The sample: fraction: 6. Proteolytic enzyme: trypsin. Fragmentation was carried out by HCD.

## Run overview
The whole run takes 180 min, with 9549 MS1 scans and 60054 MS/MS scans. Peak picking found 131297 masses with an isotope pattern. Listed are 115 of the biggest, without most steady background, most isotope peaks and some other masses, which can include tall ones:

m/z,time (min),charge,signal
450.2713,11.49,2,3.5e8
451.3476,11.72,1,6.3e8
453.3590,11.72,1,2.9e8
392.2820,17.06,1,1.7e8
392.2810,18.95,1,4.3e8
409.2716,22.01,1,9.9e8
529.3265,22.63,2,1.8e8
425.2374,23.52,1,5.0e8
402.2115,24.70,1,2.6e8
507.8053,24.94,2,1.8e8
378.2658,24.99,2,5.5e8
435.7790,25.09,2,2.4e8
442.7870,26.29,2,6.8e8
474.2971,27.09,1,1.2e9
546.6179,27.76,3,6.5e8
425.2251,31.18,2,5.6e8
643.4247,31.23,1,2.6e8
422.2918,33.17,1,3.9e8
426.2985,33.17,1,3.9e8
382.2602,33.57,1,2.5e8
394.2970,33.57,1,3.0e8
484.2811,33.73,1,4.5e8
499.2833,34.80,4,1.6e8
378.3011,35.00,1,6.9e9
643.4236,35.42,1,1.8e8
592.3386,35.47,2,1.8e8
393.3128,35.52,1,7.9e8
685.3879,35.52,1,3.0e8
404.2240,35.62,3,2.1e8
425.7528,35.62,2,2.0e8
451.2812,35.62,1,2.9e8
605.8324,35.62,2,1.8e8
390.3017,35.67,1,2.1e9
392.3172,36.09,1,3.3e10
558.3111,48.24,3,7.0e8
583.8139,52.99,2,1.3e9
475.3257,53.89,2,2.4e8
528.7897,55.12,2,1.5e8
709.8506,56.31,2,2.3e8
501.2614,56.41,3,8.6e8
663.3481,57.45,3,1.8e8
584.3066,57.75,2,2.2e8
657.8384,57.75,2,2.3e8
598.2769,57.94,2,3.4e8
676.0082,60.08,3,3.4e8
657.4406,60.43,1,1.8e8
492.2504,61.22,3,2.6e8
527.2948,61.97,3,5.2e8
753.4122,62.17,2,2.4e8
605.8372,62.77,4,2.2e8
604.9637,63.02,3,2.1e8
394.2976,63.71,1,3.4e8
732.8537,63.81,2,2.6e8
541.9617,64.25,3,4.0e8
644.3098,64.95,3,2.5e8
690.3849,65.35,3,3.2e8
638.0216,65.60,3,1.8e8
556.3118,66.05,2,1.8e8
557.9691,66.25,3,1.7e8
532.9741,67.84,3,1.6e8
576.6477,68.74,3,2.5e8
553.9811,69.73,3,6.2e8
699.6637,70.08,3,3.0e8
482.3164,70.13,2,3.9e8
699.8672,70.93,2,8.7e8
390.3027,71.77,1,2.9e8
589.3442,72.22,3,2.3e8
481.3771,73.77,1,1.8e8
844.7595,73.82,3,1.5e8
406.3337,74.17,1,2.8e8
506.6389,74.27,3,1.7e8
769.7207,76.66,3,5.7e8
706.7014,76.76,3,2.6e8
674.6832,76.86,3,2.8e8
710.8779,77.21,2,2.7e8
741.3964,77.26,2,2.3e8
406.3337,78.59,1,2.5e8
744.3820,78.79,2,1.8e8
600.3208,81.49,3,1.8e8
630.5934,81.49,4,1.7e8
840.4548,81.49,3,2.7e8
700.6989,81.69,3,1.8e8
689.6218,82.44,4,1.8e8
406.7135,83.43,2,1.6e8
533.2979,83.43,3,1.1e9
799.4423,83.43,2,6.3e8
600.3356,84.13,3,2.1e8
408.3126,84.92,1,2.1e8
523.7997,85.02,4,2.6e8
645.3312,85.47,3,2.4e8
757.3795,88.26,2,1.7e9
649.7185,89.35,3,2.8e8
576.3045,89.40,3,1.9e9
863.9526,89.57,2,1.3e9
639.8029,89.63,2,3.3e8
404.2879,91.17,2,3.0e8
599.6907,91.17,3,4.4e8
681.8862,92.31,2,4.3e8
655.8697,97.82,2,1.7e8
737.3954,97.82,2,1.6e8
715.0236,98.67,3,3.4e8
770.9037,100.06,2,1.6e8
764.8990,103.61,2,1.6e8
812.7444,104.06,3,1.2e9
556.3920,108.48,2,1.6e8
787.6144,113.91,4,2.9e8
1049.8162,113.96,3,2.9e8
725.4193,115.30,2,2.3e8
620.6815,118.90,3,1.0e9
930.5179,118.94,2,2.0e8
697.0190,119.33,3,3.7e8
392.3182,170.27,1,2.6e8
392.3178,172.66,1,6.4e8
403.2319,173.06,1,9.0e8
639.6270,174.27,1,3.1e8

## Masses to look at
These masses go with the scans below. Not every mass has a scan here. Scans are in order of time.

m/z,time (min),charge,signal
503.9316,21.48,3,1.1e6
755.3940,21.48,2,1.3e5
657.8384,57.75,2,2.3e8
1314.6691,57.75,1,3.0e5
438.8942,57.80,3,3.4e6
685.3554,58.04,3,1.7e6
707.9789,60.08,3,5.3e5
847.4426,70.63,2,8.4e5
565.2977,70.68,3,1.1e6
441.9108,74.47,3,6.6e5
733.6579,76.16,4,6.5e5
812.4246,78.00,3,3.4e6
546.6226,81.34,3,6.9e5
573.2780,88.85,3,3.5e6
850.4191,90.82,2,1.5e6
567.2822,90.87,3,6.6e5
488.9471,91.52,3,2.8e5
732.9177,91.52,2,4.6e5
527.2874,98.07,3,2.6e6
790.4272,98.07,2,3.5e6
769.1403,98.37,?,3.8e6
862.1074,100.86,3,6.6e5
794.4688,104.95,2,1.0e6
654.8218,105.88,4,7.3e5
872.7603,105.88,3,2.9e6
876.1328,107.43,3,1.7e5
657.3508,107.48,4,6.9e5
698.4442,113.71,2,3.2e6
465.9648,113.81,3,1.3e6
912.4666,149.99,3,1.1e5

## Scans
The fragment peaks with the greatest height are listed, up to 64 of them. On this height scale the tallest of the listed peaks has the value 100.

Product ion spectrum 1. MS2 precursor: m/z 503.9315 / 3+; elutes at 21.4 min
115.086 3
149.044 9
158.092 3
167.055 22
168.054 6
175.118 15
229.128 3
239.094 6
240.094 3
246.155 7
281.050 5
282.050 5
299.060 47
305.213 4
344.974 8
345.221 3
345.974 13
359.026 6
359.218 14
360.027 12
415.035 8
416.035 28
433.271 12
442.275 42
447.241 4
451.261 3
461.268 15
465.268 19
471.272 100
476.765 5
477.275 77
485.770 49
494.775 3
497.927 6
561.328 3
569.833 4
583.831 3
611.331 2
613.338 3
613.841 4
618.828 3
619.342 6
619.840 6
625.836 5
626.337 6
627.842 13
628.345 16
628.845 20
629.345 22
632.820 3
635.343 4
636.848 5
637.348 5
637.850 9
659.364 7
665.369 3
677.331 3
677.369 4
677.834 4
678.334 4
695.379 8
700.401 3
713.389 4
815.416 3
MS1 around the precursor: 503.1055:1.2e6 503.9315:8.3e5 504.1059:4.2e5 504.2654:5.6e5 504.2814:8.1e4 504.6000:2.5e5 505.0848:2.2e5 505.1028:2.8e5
Putative peptide: [TMTpro]-QQRPSS[Phospho]PVAR [high, 98%]
Marked peaks: 471.27 -> precursor-H3PO4^3; 485.77 -> b6-H3PO4^2; 442.28 -> y4; 175.12 -> y1; 359.22 -> b3^2; 433.27 -> b1; 695.38 -> y7-H3PO4; 246.16 -> y2; 497.93 -> precursor-H2O^3; 305.21 -> intact tag; 583.83 -> b8-H3PO4^2; 632.82 -> b8^2; 700.40 -> b3-NH3; 451.26 -> b5^2; 561.33 -> b2; 158.09 -> y1-NH3; 345.22 -> y3; 229.13 -> y2-NH3

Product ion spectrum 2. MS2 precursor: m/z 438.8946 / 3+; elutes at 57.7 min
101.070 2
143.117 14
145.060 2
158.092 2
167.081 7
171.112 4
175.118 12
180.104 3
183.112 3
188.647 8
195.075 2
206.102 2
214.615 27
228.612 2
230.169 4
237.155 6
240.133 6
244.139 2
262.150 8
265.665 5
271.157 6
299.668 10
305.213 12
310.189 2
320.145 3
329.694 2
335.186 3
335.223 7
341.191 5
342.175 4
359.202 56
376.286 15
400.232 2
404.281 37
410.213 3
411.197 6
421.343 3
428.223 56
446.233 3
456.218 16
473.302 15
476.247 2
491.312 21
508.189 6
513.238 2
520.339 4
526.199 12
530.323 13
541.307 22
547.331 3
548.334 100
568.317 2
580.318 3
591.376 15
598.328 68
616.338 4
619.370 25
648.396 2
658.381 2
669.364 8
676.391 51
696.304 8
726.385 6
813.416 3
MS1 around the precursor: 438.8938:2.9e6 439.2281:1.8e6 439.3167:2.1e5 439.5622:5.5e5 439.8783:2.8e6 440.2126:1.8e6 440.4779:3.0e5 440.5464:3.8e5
Putative peptide: [TMTpro]-VSGAGLS[Phospho]PSR [high, 99%]
Marked peaks: 548.33 -> b3; 598.33 -> y6-H3PO4; 359.20 -> y3; 428.22 -> y4-H3PO4; 676.39 -> b5; 404.28 -> b1; 214.62 -> y4-H3PO4^2; 619.37 -> b4; 541.31 -> y5-H3PO4; 491.31 -> b2; 473.30 -> b2-H2O; 376.29 -> a1; 591.38 -> a4; 143.12 -> GL-CO internal; 530.32 -> b3-H2O; 305.21 -> intact tag; 175.12 -> y1; 526.20 -> y4; 299.67 -> y6-H3PO4^2; 669.36 -> y7-H3PO4; 262.15 -> y2; 696.30 -> y6; 726.39 -> y8-H3PO4; 508.19 -> y4-H2O; 271.16 -> y5-H3PO4^2; 341.19 -> y3-H2O; 342.18 -> y3-NH3; 171.11 -> GL internal; 520.34 -> a3; 180.10 -> y3^2; 813.42 -> y9-H3PO4; 335.19 -> y7-H3PO4^2; 320.15 -> y5^2; 158.09 -> y1-NH3; 658.38 -> b5-H2O; 145.06 -> SG internal; 648.40 -> a5; 244.14 -> y2-H2O

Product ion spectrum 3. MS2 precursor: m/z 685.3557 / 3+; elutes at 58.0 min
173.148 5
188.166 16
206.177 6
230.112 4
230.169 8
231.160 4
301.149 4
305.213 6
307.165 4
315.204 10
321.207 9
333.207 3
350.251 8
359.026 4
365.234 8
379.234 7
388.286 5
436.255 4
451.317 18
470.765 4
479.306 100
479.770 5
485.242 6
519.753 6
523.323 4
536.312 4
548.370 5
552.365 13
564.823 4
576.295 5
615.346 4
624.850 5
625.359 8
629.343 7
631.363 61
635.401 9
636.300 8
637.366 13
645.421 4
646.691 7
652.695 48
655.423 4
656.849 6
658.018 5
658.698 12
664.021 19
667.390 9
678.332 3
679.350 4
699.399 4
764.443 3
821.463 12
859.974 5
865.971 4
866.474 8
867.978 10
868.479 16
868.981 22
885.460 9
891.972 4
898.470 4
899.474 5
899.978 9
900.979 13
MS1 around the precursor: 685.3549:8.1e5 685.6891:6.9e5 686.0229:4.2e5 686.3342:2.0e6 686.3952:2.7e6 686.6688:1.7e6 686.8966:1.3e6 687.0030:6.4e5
Putative peptide: [TMTpro]-RVS[Phospho]QNSLGEM[Oxidation]TK[TMTpro] [fairly high, 95%]
Marked peaks: 652.70 -> precursor-H3PO4^3; 664.02 -> precursor-CH4SO^3; 451.32 -> y1; 552.37 -> y2; 821.46 -> y5-CH4SO; 315.20 -> b3-H3PO4^2; 885.46 -> y5; 635.40 -> y3-CH4SO; 629.34 -> b9-H3PO4^2; 379.23 -> b4-H3PO4^2; 305.21 -> intact tag; 519.75 -> b6-H2O^2; 485.24 -> b5^2; 576.30 -> b7-H2O^2; 479.77 -> b6-H3PO4^2; 436.26 -> b5-H3PO4^2; 536.31 -> b7-H3PO4^2; 699.40 -> y3; 679.35 -> precursor-H2O^3; 231.16 -> b1^2; 564.82 -> b8-H3PO4^2; 678.33 -> b9^2; 764.44 -> y4-CH4SO

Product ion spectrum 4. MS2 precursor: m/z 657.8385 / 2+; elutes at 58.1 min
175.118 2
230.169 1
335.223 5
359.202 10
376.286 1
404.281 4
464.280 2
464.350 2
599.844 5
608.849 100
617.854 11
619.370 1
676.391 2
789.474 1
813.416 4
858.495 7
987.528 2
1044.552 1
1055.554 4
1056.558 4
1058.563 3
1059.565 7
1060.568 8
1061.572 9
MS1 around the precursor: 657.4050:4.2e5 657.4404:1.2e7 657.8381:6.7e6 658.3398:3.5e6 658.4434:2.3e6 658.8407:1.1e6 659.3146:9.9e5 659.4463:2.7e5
The same neutral mass as scan 2, in a different charge state and at about the same time. Shared peaks include scan 2's b1, b4, b5, y1 and y3.
Putative peptide: [TMTpro]-VSGAGLS[Phospho]PSR [high, 99%]
Marked peaks: 608.85 -> precursor-H3PO4^2; 359.20 -> y3; 858.50 -> b7-H3PO4; 404.28 -> b1; 813.42 -> y9-H3PO4; 175.12 -> y1; 676.39 -> b5; 619.37 -> b4; 376.29 -> a1; 789.47 -> b6

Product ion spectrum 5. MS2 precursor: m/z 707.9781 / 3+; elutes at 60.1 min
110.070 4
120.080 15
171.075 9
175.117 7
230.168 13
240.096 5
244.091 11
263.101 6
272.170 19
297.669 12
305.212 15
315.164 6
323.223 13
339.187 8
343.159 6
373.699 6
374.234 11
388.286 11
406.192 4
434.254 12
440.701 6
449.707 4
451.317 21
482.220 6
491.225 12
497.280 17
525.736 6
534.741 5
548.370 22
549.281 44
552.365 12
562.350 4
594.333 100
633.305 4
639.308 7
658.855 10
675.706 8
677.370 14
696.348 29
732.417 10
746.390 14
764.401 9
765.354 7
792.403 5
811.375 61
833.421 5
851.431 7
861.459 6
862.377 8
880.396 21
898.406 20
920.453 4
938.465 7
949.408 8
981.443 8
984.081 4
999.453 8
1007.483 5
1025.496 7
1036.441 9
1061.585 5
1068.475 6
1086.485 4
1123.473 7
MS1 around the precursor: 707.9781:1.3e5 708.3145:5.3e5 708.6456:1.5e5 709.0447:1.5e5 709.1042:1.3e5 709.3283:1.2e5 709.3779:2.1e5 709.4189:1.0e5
Putative peptide: [TMTpro]-EDFDSTSSSST[Phospho]PPQPR [high, 98%]
Marked peaks: 594.33 -> y5; 811.38 -> b4; 549.28 -> b2; 696.35 -> b3; 880.40 -> b5-H2O; 898.41 -> b5; 272.17 -> y2; 497.28 -> y4; 120.08 -> immonium F; 305.21 -> intact tag; 677.37 -> y6-H3PO4; 434.25 -> b1; 297.67 -> y5^2; 1036.44 -> y9; 764.40 -> y7-H3PO4; 339.19 -> y6-H3PO4^2; 949.41 -> y8; 981.44 -> b6-H2O; 999.45 -> b6; 862.38 -> y7; 938.47 -> y9-H3PO4; 1025.50 -> y10-H3PO4; 851.43 -> y8-H3PO4; 1123.47 -> y10; 175.12 -> y1; 263.10 -> DF internal; 1068.48 -> b7-H2O; 1086.49 -> b7

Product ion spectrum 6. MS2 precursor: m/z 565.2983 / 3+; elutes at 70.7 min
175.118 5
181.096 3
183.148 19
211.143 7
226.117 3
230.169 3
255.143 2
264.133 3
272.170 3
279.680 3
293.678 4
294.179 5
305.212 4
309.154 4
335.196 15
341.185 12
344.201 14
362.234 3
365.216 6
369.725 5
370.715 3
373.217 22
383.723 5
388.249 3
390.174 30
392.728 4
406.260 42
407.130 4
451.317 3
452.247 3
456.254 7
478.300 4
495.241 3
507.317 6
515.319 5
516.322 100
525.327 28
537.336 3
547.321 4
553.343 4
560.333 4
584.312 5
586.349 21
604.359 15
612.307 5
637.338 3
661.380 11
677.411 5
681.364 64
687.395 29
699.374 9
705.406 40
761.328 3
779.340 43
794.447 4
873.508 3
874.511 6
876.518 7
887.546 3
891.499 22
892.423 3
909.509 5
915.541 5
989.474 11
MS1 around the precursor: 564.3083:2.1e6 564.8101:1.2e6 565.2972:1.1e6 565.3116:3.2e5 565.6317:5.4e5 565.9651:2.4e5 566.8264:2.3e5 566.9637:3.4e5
Putative peptide: [TMTpro]-TPTTPLPQT[Phospho]PTR [fairly high, 95%]
Marked peaks: 681.36 -> y6-H3PO4; 779.34 -> y6; 406.26 -> b1; 705.41 -> b4; 390.17 -> y6^2; 687.40 -> b4-H2O; 891.50 -> y8-H3PO4; 373.22 -> y3; 586.35 -> b3-H2O; 183.15 -> PL-CO internal; 604.36 -> b3; 341.19 -> y6-H3PO4^2; 989.47 -> y8; 456.25 -> y4-H3PO4; 211.14 -> PL internal; 677.41 -> a4; 175.12 -> y1; 584.31 -> y5-H3PO4; 915.54 -> b6; 794.45 -> y7-H3PO4; 305.21 -> intact tag; 407.13 -> PQT[Phospho] internal; 226.12 -> PQ internal; 495.24 -> y8^2; 887.55 -> a6; 892.42 -> y7; 761.33 -> y6-H2O

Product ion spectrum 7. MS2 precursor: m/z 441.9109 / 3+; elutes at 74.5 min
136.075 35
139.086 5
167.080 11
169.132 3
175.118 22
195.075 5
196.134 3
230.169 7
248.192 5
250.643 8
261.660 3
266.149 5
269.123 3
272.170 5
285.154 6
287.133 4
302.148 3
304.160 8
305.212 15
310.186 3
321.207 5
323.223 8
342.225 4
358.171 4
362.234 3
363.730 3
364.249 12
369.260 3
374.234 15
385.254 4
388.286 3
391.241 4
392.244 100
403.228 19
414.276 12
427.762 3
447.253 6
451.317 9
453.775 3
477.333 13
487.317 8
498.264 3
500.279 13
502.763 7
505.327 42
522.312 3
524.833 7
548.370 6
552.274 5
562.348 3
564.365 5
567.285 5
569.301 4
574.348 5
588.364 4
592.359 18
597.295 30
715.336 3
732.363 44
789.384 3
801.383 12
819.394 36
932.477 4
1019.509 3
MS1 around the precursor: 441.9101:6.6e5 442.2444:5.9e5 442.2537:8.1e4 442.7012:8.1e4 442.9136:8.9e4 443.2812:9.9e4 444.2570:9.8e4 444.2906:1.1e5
Putative peptide: [TMTpro]-SLSYS[Dehydrated]PVER [fairly high, 90%]
Marked peaks: 392.24 -> b1; 732.36 -> y6; 505.33 -> b2; 819.39 -> y7; 136.08 -> immonium Y; 175.12 -> y1; 403.23 -> y3; 592.36 -> b3; 305.21 -> intact tag; 477.33 -> a2; 500.28 -> y4; 364.25 -> a1; 801.38 -> y7-H2O; 167.08 -> S[Dehydrated]P internal; 304.16 -> y2; 487.32 -> b2-H2O; 250.64 -> y4^2; 285.15 -> y5^2; 552.27 -> y5-NH3; 564.37 -> a3; 266.15 -> S[Dehydrated]PV internal; 574.35 -> b3-H2O; 139.09 -> S[Dehydrated]P-CO internal; 569.30 -> y5; 358.17 -> y6-NH3^2; 932.48 -> y8; 287.13 -> y2-NH3; 715.34 -> y6-NH3

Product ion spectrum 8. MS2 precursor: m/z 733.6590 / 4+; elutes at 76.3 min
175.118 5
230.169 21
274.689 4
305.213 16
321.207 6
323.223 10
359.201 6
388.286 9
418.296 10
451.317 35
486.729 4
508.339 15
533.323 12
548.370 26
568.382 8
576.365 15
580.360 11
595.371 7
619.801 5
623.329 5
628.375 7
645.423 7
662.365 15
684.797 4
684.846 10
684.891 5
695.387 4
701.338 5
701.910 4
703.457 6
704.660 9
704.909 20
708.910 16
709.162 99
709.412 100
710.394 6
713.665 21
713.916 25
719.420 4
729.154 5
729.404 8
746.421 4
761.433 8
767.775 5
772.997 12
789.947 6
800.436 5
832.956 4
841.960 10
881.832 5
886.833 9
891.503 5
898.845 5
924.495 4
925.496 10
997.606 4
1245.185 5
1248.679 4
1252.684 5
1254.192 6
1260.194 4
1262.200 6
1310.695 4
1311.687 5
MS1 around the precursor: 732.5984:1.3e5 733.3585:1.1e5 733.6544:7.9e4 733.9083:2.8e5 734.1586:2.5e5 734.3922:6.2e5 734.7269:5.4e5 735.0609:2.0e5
Putative peptide: [TMTpro]-IDSVK[TMTpro]PSSSS[Phospho]QK[TMTpro]DEK[TMTpro] [very low, 25%]; alternatively [TMTpro]-IDSVK[TMTpro]PSS[Phospho]SSQK[TMTpro]DEK[TMTpro] [very low, 25%]; alternatively [TMTpro]-IDSVK[TMTpro]PS[Phospho]SSSQK[TMTpro]DEK[TMTpro] [very low, 25%]; alternatively [TMTpro]-IDSVK[TMTpro]PSSS[Phospho]SQK[TMTpro]DEK[TMTpro] [very low, 20%]
The site of the modification is ambiguous.
Marked peaks (top candidate): 709.41 -> precursor-H3PO4^4+i; 709.16 -> precursor-H3PO4^4; 451.32 -> y1; 305.21 -> intact tag; 576.37 -> b5^2; 533.32 -> b2; 580.36 -> y2; 841.96 -> y10-H3PO4^2; 418.30 -> b1; 729.40 -> precursor-NH3^4; 628.38 -> y5^2; 789.95 -> b10-H3PO4^2; 729.15 -> precursor-H2O^4; 800.44 -> y13^3; 719.42 -> b4; 695.39 -> y3

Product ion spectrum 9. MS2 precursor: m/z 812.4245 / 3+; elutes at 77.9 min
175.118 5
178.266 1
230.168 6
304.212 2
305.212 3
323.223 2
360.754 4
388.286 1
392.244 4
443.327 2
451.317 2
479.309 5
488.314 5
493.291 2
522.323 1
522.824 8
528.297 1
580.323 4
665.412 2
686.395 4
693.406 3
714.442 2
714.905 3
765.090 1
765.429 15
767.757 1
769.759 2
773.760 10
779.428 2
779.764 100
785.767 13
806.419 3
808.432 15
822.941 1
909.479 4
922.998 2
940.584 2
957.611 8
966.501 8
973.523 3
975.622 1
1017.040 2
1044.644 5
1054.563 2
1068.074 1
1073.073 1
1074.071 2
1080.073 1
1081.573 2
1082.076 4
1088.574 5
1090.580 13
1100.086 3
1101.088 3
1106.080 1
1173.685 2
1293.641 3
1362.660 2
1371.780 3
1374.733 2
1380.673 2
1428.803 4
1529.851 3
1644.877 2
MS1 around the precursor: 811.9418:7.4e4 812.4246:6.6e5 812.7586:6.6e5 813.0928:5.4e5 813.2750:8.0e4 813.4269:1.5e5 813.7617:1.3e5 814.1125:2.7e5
Putative peptide: [TMTpro]-STSIDTGPTES[Phospho]PASLK[TMTpro]R [low, 50%]; alternatively [TMTpro]-STSIDTGPTESPAS[Phospho]LK[TMTpro]R [low, 45%]
The site of the modification is ambiguous.
Marked peaks (top candidate): 779.76 -> precursor-H3PO4^3; 765.43 -> y12-H3PO4^2; 808.43 -> b5; 522.82 -> y7-H3PO4^2; 966.50 -> b7; 957.61 -> y6-H2O; 488.31 -> y6^2; 1044.64 -> y7-H3PO4; 175.12 -> y1; 479.31 -> y6-H2O^2; 909.48 -> b6; 360.75 -> y3^2; 580.32 -> b3; 686.40 -> y10-H3PO4^2; 392.24 -> b1; 1428.80 -> y11-H3PO4; 1293.64 -> b10; 693.41 -> b4; 305.21 -> intact tag; 1529.85 -> y12-H3PO4; 1371.78 -> y10-H3PO4; 714.91 -> y11-H3PO4^2; 973.52 -> y16-H3PO4^2; 806.42 -> precursor-H2O^3; 304.21 -> y2^2; 923.00 -> y15-H3PO4^2; 1362.66 -> b11-H3PO4; 1173.69 -> y8-H3PO4; 1644.88 -> y13-H3PO4; 493.29 -> b2; 665.41 -> a4; 822.94 -> y13-H3PO4^2; 975.62 -> y6

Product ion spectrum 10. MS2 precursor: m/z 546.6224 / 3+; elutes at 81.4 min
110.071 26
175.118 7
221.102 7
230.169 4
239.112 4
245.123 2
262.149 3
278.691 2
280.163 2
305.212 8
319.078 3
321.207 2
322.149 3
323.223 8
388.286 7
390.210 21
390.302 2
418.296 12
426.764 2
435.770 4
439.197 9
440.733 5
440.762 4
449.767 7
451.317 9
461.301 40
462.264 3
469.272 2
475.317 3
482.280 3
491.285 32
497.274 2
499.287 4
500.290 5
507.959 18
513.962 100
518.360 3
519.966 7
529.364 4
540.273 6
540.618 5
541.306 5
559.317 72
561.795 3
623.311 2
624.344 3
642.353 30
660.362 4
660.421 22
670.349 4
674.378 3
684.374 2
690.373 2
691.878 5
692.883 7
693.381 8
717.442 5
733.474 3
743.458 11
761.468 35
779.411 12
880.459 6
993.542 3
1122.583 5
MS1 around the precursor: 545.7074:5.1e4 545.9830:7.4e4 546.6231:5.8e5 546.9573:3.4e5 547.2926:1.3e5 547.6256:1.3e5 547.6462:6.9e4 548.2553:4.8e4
Putative peptide: [TMTpro]-LELTHT[Phospho]PSISR [high, 99%]
Marked peaks: 513.96 -> precursor-H3PO4^3; 559.32 -> y5; 761.47 -> b4; 491.29 -> b6-H3PO4^2; 642.35 -> y6-H3PO4; 110.07 -> immonium H; 660.42 -> b3; 390.21 -> y7-H3PO4^2; 779.41 -> y7-H3PO4; 418.30 -> b1; 743.46 -> b4-H2O; 439.20 -> y7^2; 305.21 -> intact tag; 175.12 -> y1; 449.77 -> b5^2; 221.10 -> TH-H2O internal; 540.27 -> b6^2; 880.46 -> y8-H3PO4; 541.31 -> y5-H2O; 440.73 -> y8-H3PO4^2; 1122.58 -> y10-H3PO4; 540.62 -> precursor-H2O^3; 440.76 -> b5-H2O^2; 239.11 -> TH internal; 319.08 -> HT[Phospho] internal; 733.47 -> a4; 993.54 -> y9-H3PO4; 262.15 -> y2; 462.26 -> y4; 561.80 -> y10-H3PO4^2; 280.16 -> y5^2; 623.31 -> b8-H2O^2; 497.27 -> y9-H3PO4^2; 245.12 -> y2-NH3; 390.30 -> a1

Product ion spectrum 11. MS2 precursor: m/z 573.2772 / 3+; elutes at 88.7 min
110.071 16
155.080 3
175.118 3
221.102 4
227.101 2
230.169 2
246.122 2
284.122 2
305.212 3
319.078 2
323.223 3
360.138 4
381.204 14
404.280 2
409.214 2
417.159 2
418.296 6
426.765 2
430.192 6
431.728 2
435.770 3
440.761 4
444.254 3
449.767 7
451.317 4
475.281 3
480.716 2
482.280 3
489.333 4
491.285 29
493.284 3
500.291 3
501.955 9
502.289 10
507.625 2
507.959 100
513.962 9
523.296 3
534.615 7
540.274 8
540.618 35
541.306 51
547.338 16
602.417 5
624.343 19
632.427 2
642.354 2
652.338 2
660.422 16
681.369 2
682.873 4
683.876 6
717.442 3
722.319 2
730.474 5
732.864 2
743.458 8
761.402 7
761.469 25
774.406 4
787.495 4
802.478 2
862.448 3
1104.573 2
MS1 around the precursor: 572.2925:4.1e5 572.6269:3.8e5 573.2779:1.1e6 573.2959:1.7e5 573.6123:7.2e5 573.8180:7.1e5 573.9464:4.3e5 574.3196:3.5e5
Putative peptide: [TMTpro]-LELTHT[Phospho]PSIS[Phospho]R [low, 50%]; alternatively [TMTpro]-LELTHT[Phospho]PS[Phospho]ISR [low, 50%]
The site of the modification is ambiguous.
Marked peaks (top candidate): 541.31 -> y5-H3PO4; 540.62 -> precursor-H3PO4^3; 491.29 -> b6-H3PO4^2; 761.47 -> b4; 660.42 -> b3; 110.07 -> immonium H; 547.34 -> b2; 540.27 -> b6^2; 743.46 -> b4-H2O; 449.77 -> b5^2; 430.19 -> y7-H3PO4^2; 418.30 -> b1; 440.76 -> b5-H2O^2; 305.21 -> intact tag; 444.25 -> y4-H3PO4; 175.12 -> y1; 480.72 -> y8-H3PO4^2; 319.08 -> HT[Phospho] internal; 722.32 -> y6-H3PO4; 632.43 -> a3

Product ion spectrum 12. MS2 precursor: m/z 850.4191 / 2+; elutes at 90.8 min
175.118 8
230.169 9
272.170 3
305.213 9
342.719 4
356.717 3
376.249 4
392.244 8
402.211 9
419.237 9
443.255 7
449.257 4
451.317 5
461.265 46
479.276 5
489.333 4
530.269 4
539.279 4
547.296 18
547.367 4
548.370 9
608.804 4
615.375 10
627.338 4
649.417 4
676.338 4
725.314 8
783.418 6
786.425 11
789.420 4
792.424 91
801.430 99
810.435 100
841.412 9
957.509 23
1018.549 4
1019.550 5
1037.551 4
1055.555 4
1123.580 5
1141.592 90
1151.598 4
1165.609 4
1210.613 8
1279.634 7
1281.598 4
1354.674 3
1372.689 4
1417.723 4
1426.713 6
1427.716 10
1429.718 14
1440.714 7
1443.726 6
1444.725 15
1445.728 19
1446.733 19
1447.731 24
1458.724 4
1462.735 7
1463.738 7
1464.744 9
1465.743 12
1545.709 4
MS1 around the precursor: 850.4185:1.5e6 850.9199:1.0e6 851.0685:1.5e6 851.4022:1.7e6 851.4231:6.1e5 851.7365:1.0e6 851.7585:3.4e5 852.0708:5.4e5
Putative peptide: [TMTpro]-SS[Phospho]PSPALEQPFR [fairly high, 95%]
Marked peaks: 801.43 -> precursor-H3PO4^2; 1141.59 -> y10; 461.27 -> b2-H3PO4; 957.51 -> y8; 547.30 -> y4; 402.21 -> y3-NH3; 305.21 -> intact tag; 419.24 -> y3; 841.41 -> precursor-H2O^2; 392.24 -> b1; 175.12 -> y1; 725.31 -> b4-H2O; 1210.61 -> y11-H3PO4; 1123.58 -> y10-H2O; 530.27 -> y4-NH3; 676.34 -> y5; 1055.56 -> b8-H3PO4; 789.42 -> y6; 1281.60 -> b9; 539.28 -> PALEQ internal

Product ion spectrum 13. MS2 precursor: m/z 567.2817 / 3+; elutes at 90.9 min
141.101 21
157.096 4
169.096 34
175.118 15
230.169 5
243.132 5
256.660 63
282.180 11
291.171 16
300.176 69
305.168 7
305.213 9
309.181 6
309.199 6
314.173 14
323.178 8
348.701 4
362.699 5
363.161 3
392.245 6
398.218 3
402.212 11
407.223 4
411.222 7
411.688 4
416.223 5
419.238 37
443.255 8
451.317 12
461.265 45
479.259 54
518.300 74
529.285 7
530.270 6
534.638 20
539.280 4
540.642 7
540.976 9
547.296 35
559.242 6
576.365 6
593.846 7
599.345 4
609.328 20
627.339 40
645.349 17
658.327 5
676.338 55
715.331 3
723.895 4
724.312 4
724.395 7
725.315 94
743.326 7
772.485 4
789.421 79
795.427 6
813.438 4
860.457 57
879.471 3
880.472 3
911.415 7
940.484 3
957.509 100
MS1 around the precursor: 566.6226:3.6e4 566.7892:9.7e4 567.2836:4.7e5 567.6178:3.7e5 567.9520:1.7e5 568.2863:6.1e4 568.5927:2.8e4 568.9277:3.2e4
Same neutral mass as scan 12, in a different charge state and at about the same time. Shared peaks include scan 12's b1, y1, y3, y4, y5, y6 and y8.
Putative peptide: [TMTpro]-SS[Phospho]PSPALEQPFR [high, 98%]
Marked peaks: 957.51 -> y8; 725.32 -> b4-H2O; 789.42 -> y6; 860.46 -> y7; 676.34 -> y5; 479.26 -> y8^2; 461.27 -> b2-H3PO4; 419.24 -> y3; 547.30 -> y4; 169.10 -> PA internal; 141.10 -> PA-CO internal; 645.35 -> b4-H3PO4; 175.12 -> y1; 402.21 -> y3-NH3; 282.18 -> PAL internal; 305.21 -> intact tag; 529.29 -> y4-H2O; 911.42 -> b6; 743.33 -> b4; 411.22 -> PALE internal; 392.25 -> b1; 559.24 -> b2; 530.27 -> y4-NH3; 243.13 -> LE internal; 658.33 -> y5-H2O; 539.28 -> PALEQ internal; 813.44 -> b6-H3PO4; 940.48 -> y8-NH3; 715.33 -> a4

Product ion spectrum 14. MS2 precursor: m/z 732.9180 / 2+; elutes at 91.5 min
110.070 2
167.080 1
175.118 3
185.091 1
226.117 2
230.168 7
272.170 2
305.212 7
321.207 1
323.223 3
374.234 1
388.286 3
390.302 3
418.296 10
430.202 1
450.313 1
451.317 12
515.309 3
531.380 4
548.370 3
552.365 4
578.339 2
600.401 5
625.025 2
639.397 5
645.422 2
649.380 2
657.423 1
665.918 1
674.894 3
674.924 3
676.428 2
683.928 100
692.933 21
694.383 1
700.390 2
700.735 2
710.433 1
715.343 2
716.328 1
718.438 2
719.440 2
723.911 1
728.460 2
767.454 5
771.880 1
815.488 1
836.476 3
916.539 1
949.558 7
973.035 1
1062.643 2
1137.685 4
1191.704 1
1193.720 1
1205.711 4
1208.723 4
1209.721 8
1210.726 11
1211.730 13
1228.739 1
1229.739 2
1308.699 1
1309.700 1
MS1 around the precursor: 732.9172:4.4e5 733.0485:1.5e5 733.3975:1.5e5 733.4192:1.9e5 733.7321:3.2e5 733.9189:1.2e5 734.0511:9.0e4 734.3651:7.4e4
Putative peptide: [TMTpro]-LLS[Phospho]GASTK[TMTpro] [high, 99%]
Marked peaks: 683.93 -> precursor-H3PO4^2; 451.32 -> y1; 418.30 -> b1; 305.21 -> intact tag; 949.56 -> y7-H3PO4; 600.40 -> b3-H3PO4; 767.45 -> y5; 639.40 -> y3; 552.37 -> y2; 531.38 -> b2; 836.48 -> y6-H3PO4; 390.30 -> a1; 728.46 -> b5-H3PO4; 815.49 -> b6-H3PO4; 723.91 -> precursor-H2O^2; 657.42 -> b4-H3PO4; 916.54 -> b7-H3PO4; 710.43 -> y4

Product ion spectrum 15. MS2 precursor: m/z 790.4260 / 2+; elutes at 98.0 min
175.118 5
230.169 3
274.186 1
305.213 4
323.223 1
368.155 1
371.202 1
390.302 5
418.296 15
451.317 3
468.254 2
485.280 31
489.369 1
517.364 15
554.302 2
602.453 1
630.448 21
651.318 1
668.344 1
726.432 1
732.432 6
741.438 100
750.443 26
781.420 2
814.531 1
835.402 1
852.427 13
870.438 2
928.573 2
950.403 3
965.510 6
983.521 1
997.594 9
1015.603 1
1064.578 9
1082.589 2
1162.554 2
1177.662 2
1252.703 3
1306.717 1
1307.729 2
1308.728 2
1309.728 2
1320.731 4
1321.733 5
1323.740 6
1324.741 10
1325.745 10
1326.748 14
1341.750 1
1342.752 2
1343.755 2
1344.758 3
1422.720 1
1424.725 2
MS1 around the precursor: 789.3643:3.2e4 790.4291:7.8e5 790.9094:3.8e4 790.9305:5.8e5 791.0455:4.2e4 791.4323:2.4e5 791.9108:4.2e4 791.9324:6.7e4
Putative peptide: [TMTpro]-LVLPSNS[Phospho]PNVR [high, 99%]
Marked peaks: 741.44 -> precursor-H3PO4^2; 485.28 -> y4; 630.45 -> b3; 517.36 -> b2; 418.30 -> b1; 852.43 -> y8-H3PO4; 997.59 -> b7-H3PO4; 1064.58 -> y10-H3PO4; 965.51 -> y9-H3PO4; 390.30 -> a1; 175.12 -> y1; 305.21 -> intact tag; 950.40 -> y8; 468.25 -> y4-NH3; 781.42 -> precursor-H2O^2; 928.57 -> b6; 1162.55 -> y10; 554.30 -> y5-H3PO4; 274.19 -> y2; 814.53 -> b5; 602.45 -> a3; 489.37 -> a2; 371.20 -> y3-NH3; 668.34 -> y6-H3PO4

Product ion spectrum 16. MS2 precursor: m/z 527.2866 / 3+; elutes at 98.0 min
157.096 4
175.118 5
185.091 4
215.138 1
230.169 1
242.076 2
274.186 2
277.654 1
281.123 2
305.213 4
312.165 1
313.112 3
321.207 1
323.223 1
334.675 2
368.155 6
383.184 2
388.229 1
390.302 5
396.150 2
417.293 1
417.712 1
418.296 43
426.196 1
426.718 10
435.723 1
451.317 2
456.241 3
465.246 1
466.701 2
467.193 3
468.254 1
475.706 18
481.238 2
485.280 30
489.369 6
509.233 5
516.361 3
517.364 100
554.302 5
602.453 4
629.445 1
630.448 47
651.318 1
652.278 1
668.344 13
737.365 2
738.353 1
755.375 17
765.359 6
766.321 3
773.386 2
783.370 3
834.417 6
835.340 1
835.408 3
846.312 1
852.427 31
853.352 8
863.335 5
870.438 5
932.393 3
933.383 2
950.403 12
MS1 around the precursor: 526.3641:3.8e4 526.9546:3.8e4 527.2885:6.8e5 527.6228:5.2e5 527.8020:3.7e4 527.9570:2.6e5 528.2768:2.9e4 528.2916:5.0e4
Same neutral mass as scan 15, in a different charge state and at about the same time. Shared peaks include scan 15's b1, b2, b3, y1, y2, y4 and y8.
Putative peptide: [TMTpro]-LVLPSNS[Phospho]PNVR [high, 99%]
Marked peaks: 517.36 -> b2; 630.45 -> b3; 418.30 -> b1; 852.43 -> y8-H3PO4; 485.28 -> y4; 475.71 -> y8^2; 755.38 -> y7-H3PO4; 668.34 -> y6-H3PO4; 950.40 -> y8; 426.72 -> y8-H3PO4^2; 853.35 -> y7; 489.37 -> a2; 554.30 -> y5-H3PO4; 390.30 -> a1; 175.12 -> y1; 185.09 -> PS internal; 602.45 -> a3; 305.21 -> intact tag; 157.10 -> PS-CO internal; 932.39 -> y8-H2O; 766.32 -> y6; 467.19 -> y8-NH3^2; 933.38 -> y8-NH3; 334.68 -> y6-H3PO4^2; 274.19 -> y2; 466.70 -> y8-H2O^2; 652.28 -> y5; 277.65 -> y5-H3PO4^2; 835.34 -> y7-H2O; 468.25 -> y4-NH3; 388.23 -> y3

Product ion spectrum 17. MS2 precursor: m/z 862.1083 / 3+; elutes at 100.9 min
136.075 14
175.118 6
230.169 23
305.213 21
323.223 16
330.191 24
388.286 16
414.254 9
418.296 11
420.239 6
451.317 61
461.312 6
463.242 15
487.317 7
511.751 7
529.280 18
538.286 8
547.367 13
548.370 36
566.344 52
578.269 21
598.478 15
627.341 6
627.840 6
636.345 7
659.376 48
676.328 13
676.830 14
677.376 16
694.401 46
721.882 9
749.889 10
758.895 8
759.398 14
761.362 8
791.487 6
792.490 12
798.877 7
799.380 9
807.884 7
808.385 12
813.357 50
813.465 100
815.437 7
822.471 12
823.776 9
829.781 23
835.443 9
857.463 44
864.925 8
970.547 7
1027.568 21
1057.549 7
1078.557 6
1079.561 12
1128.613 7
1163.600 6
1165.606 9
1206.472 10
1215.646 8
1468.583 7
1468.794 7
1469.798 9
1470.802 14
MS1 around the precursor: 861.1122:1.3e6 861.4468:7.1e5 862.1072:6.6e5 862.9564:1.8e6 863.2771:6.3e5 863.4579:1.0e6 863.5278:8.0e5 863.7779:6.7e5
Putative peptide: [TMTpro]-RES[Phospho]PVSDLTSTGLYQDK[TMTpro] [high, 99%]
Marked peaks: 451.32 -> y1; 566.34 -> y2; 659.38 -> b3-H3PO4; 694.40 -> y3; 857.46 -> y4; 330.19 -> b3-H3PO4^2; 305.21 -> intact tag; 578.27 -> b7^2; 1027.57 -> y6; 529.28 -> b7-H3PO4^2; 677.38 -> y3-NH3; 759.40 -> b12-H3PO4^2+i; 676.83 -> b9-H2O^2+i; 136.08 -> immonium Y; 676.33 -> b9-H2O^2; 808.39 -> b12^2+i; 799.38 -> b12-H2O^2+i; 758.90 -> b12-H3PO4^2; 1215.65 -> y8; 1128.61 -> y7; 1057.55 -> b7-H3PO4; 970.55 -> y5; 807.88 -> b12^2; 511.75 -> b6-H2O^2; 798.88 -> b12-H2O^2; 636.35 -> b9-H3PO4^2; 815.44 -> b13-H3PO4^2; 461.31 -> b1

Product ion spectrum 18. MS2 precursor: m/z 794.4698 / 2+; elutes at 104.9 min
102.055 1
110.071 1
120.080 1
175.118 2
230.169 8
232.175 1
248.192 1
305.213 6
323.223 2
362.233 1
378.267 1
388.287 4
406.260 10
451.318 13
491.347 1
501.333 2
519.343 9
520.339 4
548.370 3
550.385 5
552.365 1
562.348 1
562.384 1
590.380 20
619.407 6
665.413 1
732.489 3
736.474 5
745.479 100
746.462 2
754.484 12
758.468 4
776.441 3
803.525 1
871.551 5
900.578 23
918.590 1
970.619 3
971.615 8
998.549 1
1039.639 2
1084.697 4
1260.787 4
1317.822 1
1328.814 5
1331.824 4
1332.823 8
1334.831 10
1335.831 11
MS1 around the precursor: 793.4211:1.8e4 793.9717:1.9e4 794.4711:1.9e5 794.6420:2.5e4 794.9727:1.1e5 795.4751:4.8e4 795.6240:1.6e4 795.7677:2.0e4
Putative peptide: [TMTpro]-TIAPALVS[Phospho]K[TMTpro] [high, 99%]
Marked peaks: 745.48 -> precursor-H3PO4^2; 900.58 -> y6-H3PO4; 590.38 -> b3; 451.32 -> y1; 406.26 -> b1; 519.34 -> b2; 971.62 -> y7-H3PO4; 305.21 -> intact tag; 619.41 -> y3-H3PO4; 871.55 -> b6; 758.47 -> b5; 1084.70 -> y8-H3PO4; 520.34 -> y2-H3PO4; 732.49 -> y4-H3PO4; 970.62 -> b7; 1039.64 -> b8-H3PO4; 501.33 -> b2-H2O; 491.35 -> a2; 562.38 -> a3; 803.53 -> y5-H3PO4; 998.55 -> y6; 378.27 -> a1

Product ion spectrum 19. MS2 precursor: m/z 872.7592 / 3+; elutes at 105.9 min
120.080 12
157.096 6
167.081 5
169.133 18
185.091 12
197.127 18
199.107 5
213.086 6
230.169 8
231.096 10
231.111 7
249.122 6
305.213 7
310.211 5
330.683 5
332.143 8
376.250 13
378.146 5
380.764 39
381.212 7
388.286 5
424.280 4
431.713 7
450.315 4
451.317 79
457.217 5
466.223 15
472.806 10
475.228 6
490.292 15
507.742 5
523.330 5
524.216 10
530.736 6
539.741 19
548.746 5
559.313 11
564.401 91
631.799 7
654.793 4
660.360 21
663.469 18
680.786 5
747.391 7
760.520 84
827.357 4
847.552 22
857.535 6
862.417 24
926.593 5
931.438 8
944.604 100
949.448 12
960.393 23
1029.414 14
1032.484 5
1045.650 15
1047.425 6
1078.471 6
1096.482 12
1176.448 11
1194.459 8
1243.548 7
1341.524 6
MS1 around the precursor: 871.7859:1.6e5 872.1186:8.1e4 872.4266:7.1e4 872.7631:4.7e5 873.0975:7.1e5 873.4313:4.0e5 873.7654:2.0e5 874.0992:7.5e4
Putative peptide: [TMTpro]-ANS[Phospho]TSDSM[Oxidation]FTETPSPVLK[TMTpro] [fairly high, 90%]; alternatively [TMTpro]-ANST[Phospho]SDSM[Oxidation]FTETPSPVLK[TMTpro] [very low, 5%]
The site of the modification is ambiguous.
Marked peaks (top candidate): 944.60 -> y6; 564.40 -> y2; 760.52 -> y4; 451.32 -> y1; 380.76 -> y4^2; 862.42 -> b6-H3PO4; 960.39 -> b6; 847.55 -> y5; 660.36 -> b4-H3PO4; 169.13 -> PV-CO internal; 197.13 -> PV internal; 663.47 -> y3; 1045.65 -> y7; 490.29 -> b2; 1029.41 -> b7-H2O; 376.25 -> b1; 1096.48 -> b8-H3PO4; 120.08 -> immonium F; 185.09 -> PS internal; 949.45 -> b7-H3PO4; 559.31 -> b3-H3PO4; 1176.45 -> b8-H2O; 472.81 -> y6^2; 231.10 -> TE internal; 1194.46 -> b8; 332.14 -> TET internal; 1243.55 -> b9-H3PO4; 305.21 -> intact tag; 381.21 -> PSPV internal; 747.39 -> b5-H3PO4; 231.11 -> FT-H2O internal; 1341.52 -> b9; 1047.43 -> b7; 157.10 -> PS-CO internal; 249.12 -> FT internal; 213.09 -> TE-H2O internal; 926.59 -> y6-H2O; 523.33 -> y7^2; 167.08 -> PS-H2O internal; 199.11 -> TP internal; 310.21 -> PVL internal; 424.28 -> y5^2; 827.36 -> b5-H2O

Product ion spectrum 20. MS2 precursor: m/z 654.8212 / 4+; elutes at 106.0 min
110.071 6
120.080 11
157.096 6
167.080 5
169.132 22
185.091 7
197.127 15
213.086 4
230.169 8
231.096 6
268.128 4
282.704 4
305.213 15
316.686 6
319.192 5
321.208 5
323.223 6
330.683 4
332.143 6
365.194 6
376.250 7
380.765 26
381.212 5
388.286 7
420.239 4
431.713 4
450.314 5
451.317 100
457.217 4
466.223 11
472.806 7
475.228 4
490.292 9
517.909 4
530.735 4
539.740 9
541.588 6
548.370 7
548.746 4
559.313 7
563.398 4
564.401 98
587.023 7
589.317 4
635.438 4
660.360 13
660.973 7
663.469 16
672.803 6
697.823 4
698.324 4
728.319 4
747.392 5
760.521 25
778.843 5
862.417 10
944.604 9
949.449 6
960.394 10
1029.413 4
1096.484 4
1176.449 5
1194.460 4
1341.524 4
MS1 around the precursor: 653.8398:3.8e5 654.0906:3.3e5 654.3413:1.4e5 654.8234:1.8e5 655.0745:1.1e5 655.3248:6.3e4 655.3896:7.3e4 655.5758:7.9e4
Same neutral mass as scan 19, in a different charge state and at about the same time. The peaks in common include that scan's b9, y1, y2, y3, y4, y4^2, y6 and y6^2.
Putative peptide: [TMTpro]-ANS[Phospho]TSDSM[Oxidation]FTETPSPVLK[TMTpro] [fairly high, 90%]; alternatively [TMTpro]-ANST[Phospho]SDSM[Oxidation]FTETPSPVLK[TMTpro] [very low, 10%]
The site of the modification is ambiguous.
Marked peaks (top candidate): 451.32 -> y1; 564.40 -> y2; 380.77 -> y4^2; 760.52 -> y4; 169.13 -> PV-CO internal; 663.47 -> y3; 305.21 -> intact tag; 197.13 -> PV internal; 660.36 -> b4-H3PO4; 120.08 -> immonium F; 960.39 -> b6; 862.42 -> b6-H3PO4; 490.29 -> b2; 944.60 -> y6; 185.09 -> PS internal; 376.25 -> b1; 559.31 -> b3-H3PO4; 472.81 -> y6^2; 157.10 -> PS-CO internal; 332.14 -> TET internal; 949.45 -> b7-H3PO4; 231.10 -> TE internal; 381.21 -> PSPV internal; 167.08 -> PS-H2O internal; 747.39 -> b5-H3PO4; 1176.45 -> b8-H2O; 1029.41 -> b7-H2O; 282.70 -> y2^2; 1096.48 -> b8-H3PO4; 1341.52 -> b9; 213.09 -> TE-H2O internal; 1194.46 -> b8

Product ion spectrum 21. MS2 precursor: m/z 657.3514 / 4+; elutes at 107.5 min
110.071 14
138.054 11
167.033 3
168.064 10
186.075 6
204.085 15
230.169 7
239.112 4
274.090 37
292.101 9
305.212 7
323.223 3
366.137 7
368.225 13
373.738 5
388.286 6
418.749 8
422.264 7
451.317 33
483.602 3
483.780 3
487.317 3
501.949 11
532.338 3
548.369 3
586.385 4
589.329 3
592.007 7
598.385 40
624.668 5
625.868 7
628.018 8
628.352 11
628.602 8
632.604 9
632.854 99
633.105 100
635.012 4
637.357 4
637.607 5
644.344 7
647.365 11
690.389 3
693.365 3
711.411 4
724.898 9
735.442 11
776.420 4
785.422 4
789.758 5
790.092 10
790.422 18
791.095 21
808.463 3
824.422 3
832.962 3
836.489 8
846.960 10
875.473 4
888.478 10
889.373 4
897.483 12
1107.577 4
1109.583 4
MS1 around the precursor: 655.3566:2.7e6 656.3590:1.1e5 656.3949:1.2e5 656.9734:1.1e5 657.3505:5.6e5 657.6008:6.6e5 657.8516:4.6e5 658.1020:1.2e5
Putative peptide: [TMTpro]-NLDGNK[TMTpro]ES[Phospho]MITHFK[TMTpro] [high, 98%]
Marked peaks: 633.11 -> precursor-H3PO4^4+i; 632.85 -> precursor-H3PO4^4; 598.39 -> y2; 451.32 -> y1; 790.42 -> b9-H3PO4^2; 110.07 -> immonium H; 368.23 -> y3^2; 897.48 -> b11-H3PO4^2; 647.37 -> b3; 735.44 -> y3; 846.96 -> b10-H3PO4^2; 724.90 -> b8-H3PO4^2; 418.75 -> y4^2; 836.49 -> y4; 305.21 -> intact tag; 625.87 -> b6^2; 239.11 -> TH internal; 690.39 -> b7^2; 532.34 -> b2

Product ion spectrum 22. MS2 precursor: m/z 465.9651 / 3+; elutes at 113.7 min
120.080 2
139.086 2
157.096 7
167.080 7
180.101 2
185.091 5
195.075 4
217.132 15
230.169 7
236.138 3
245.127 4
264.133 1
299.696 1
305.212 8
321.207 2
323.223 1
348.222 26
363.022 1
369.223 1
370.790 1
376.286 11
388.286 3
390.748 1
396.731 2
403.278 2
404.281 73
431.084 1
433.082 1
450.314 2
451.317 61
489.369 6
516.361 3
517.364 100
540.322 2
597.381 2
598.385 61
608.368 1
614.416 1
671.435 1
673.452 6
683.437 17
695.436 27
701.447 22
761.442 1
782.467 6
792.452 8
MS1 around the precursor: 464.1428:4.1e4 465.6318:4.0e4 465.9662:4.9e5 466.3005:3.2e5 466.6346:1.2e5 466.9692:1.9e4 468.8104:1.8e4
Putative peptide: [TMTpro]-VIPSPFK[TMTpro] [high, 98%]
Marked peaks: 517.36 -> b2; 404.28 -> b1; 451.32 -> y1; 598.39 -> y2; 695.44 -> y3; 348.22 -> y3^2; 701.45 -> b4; 683.44 -> b4-H2O; 217.13 -> PF-CO internal; 376.29 -> a1; 305.21 -> intact tag; 167.08 -> PS-H2O internal; 157.10 -> PS-CO internal; 782.47 -> y4; 489.37 -> a2; 673.45 -> a4; 185.09 -> PS internal; 245.13 -> PF internal; 120.08 -> immonium F; 299.70 -> y2^2; 614.42 -> b3

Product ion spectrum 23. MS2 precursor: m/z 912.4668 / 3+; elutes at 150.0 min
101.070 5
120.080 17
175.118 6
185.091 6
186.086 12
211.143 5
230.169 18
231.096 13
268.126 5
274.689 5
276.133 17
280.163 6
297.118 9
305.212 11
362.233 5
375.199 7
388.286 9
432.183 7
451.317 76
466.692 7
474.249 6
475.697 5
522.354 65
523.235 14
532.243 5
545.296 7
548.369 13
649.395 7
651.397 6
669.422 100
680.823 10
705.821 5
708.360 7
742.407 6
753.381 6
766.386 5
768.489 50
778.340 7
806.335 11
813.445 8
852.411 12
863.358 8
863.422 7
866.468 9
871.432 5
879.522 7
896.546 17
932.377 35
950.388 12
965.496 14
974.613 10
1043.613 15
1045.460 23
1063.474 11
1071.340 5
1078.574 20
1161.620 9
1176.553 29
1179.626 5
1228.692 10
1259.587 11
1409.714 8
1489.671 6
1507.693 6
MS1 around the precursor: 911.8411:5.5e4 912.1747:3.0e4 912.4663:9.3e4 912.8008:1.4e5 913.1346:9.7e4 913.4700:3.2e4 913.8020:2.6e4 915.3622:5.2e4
Putative peptide: [TMTpro]-GS[Phospho]NYGSLLTTEGQFQVFAK[TMTpro] [fairly high, 95%]
Marked peaks: 669.42 -> y3; 451.32 -> y1; 522.35 -> y2; 768.49 -> y4; 932.38 -> b6-H2O; 1176.55 -> b8; 1045.46 -> b7-H2O; 1078.57 -> b8-H3PO4; 276.13 -> QF internal; 120.08 -> immonium F; 896.55 -> y5; 1043.61 -> y6; 965.50 -> b7-H3PO4; 231.10 -> TE internal; 950.39 -> b6; 852.41 -> b6-H3PO4; 186.09 -> GQ internal; 305.21 -> intact tag; 1259.59 -> b9-H2O; 806.34 -> b4; 1063.47 -> b7; 1228.69 -> y8; 863.36 -> b5; 1409.71 -> b11-H3PO4; 708.36 -> b4-H3PO4; 545.30 -> b3-H3PO4; 778.34 -> a4; 375.20 -> FQV internal; 879.52 -> y5-NH3; 1489.67 -> b11-H2O; 1507.69 -> b11; 1179.63 -> b9-H3PO4; 362.23 -> b1; 101.07 -> immonium Q

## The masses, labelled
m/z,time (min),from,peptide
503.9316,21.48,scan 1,[TMTpro]-QQRPSS[Phospho]PVAR
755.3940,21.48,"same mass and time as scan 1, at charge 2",[TMTpro]-QQRPSS[Phospho]PVAR
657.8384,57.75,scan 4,[TMTpro]-VSGAGLS[Phospho]PSR
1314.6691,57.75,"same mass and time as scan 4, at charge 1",[TMTpro]-VSGAGLS[Phospho]PSR
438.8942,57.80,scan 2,[TMTpro]-VSGAGLS[Phospho]PSR
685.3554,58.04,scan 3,[TMTpro]-RVS[Phospho]QNSLGEM[Oxidation]TK[TMTpro]
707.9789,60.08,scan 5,[TMTpro]-EDFDSTSSSST[Phospho]PPQPR
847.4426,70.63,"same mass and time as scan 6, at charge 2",[TMTpro]-TPTTPLPQT[Phospho]PTR
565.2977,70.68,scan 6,[TMTpro]-TPTTPLPQT[Phospho]PTR
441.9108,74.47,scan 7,[TMTpro]-SLSYS[Dehydrated]PVER
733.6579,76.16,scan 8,[TMTpro]-IDSVK[TMTpro]PSSSS[Phospho]QK[TMTpro]DEK[TMTpro] (site uncertain)
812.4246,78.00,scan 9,[TMTpro]-STSIDTGPTES[Phospho]PASLK[TMTpro]R (site uncertain)
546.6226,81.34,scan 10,[TMTpro]-LELTHT[Phospho]PSISR
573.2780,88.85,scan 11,[TMTpro]-LELTHT[Phospho]PSIS[Phospho]R (site uncertain)
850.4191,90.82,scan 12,[TMTpro]-SS[Phospho]PSPALEQPFR
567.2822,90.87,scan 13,[TMTpro]-SS[Phospho]PSPALEQPFR
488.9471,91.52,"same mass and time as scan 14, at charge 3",[TMTpro]-LLS[Phospho]GASTK[TMTpro]
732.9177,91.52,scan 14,[TMTpro]-LLS[Phospho]GASTK[TMTpro]
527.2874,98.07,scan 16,[TMTpro]-LVLPSNS[Phospho]PNVR
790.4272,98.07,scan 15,[TMTpro]-LVLPSNS[Phospho]PNVR
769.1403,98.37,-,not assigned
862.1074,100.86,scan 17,[TMTpro]-RES[Phospho]PVSDLTSTGLYQDK[TMTpro]
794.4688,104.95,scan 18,[TMTpro]-TIAPALVS[Phospho]K[TMTpro]
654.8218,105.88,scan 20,[TMTpro]-ANS[Phospho]TSDSM[Oxidation]FTETPSPVLK[TMTpro] (site uncertain)
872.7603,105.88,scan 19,[TMTpro]-ANS[Phospho]TSDSM[Oxidation]FTETPSPVLK[TMTpro] (site uncertain)
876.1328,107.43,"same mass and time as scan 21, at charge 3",[TMTpro]-NLDGNK[TMTpro]ES[Phospho]MITHFK[TMTpro]
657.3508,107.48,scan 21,[TMTpro]-NLDGNK[TMTpro]ES[Phospho]MITHFK[TMTpro]
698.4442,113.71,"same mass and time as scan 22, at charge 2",[TMTpro]-VIPSPFK[TMTpro]
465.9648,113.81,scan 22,[TMTpro]-VIPSPFK[TMTpro]
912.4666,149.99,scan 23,[TMTpro]-GS[Phospho]NYGSLLTTEGQFQVFAK[TMTpro]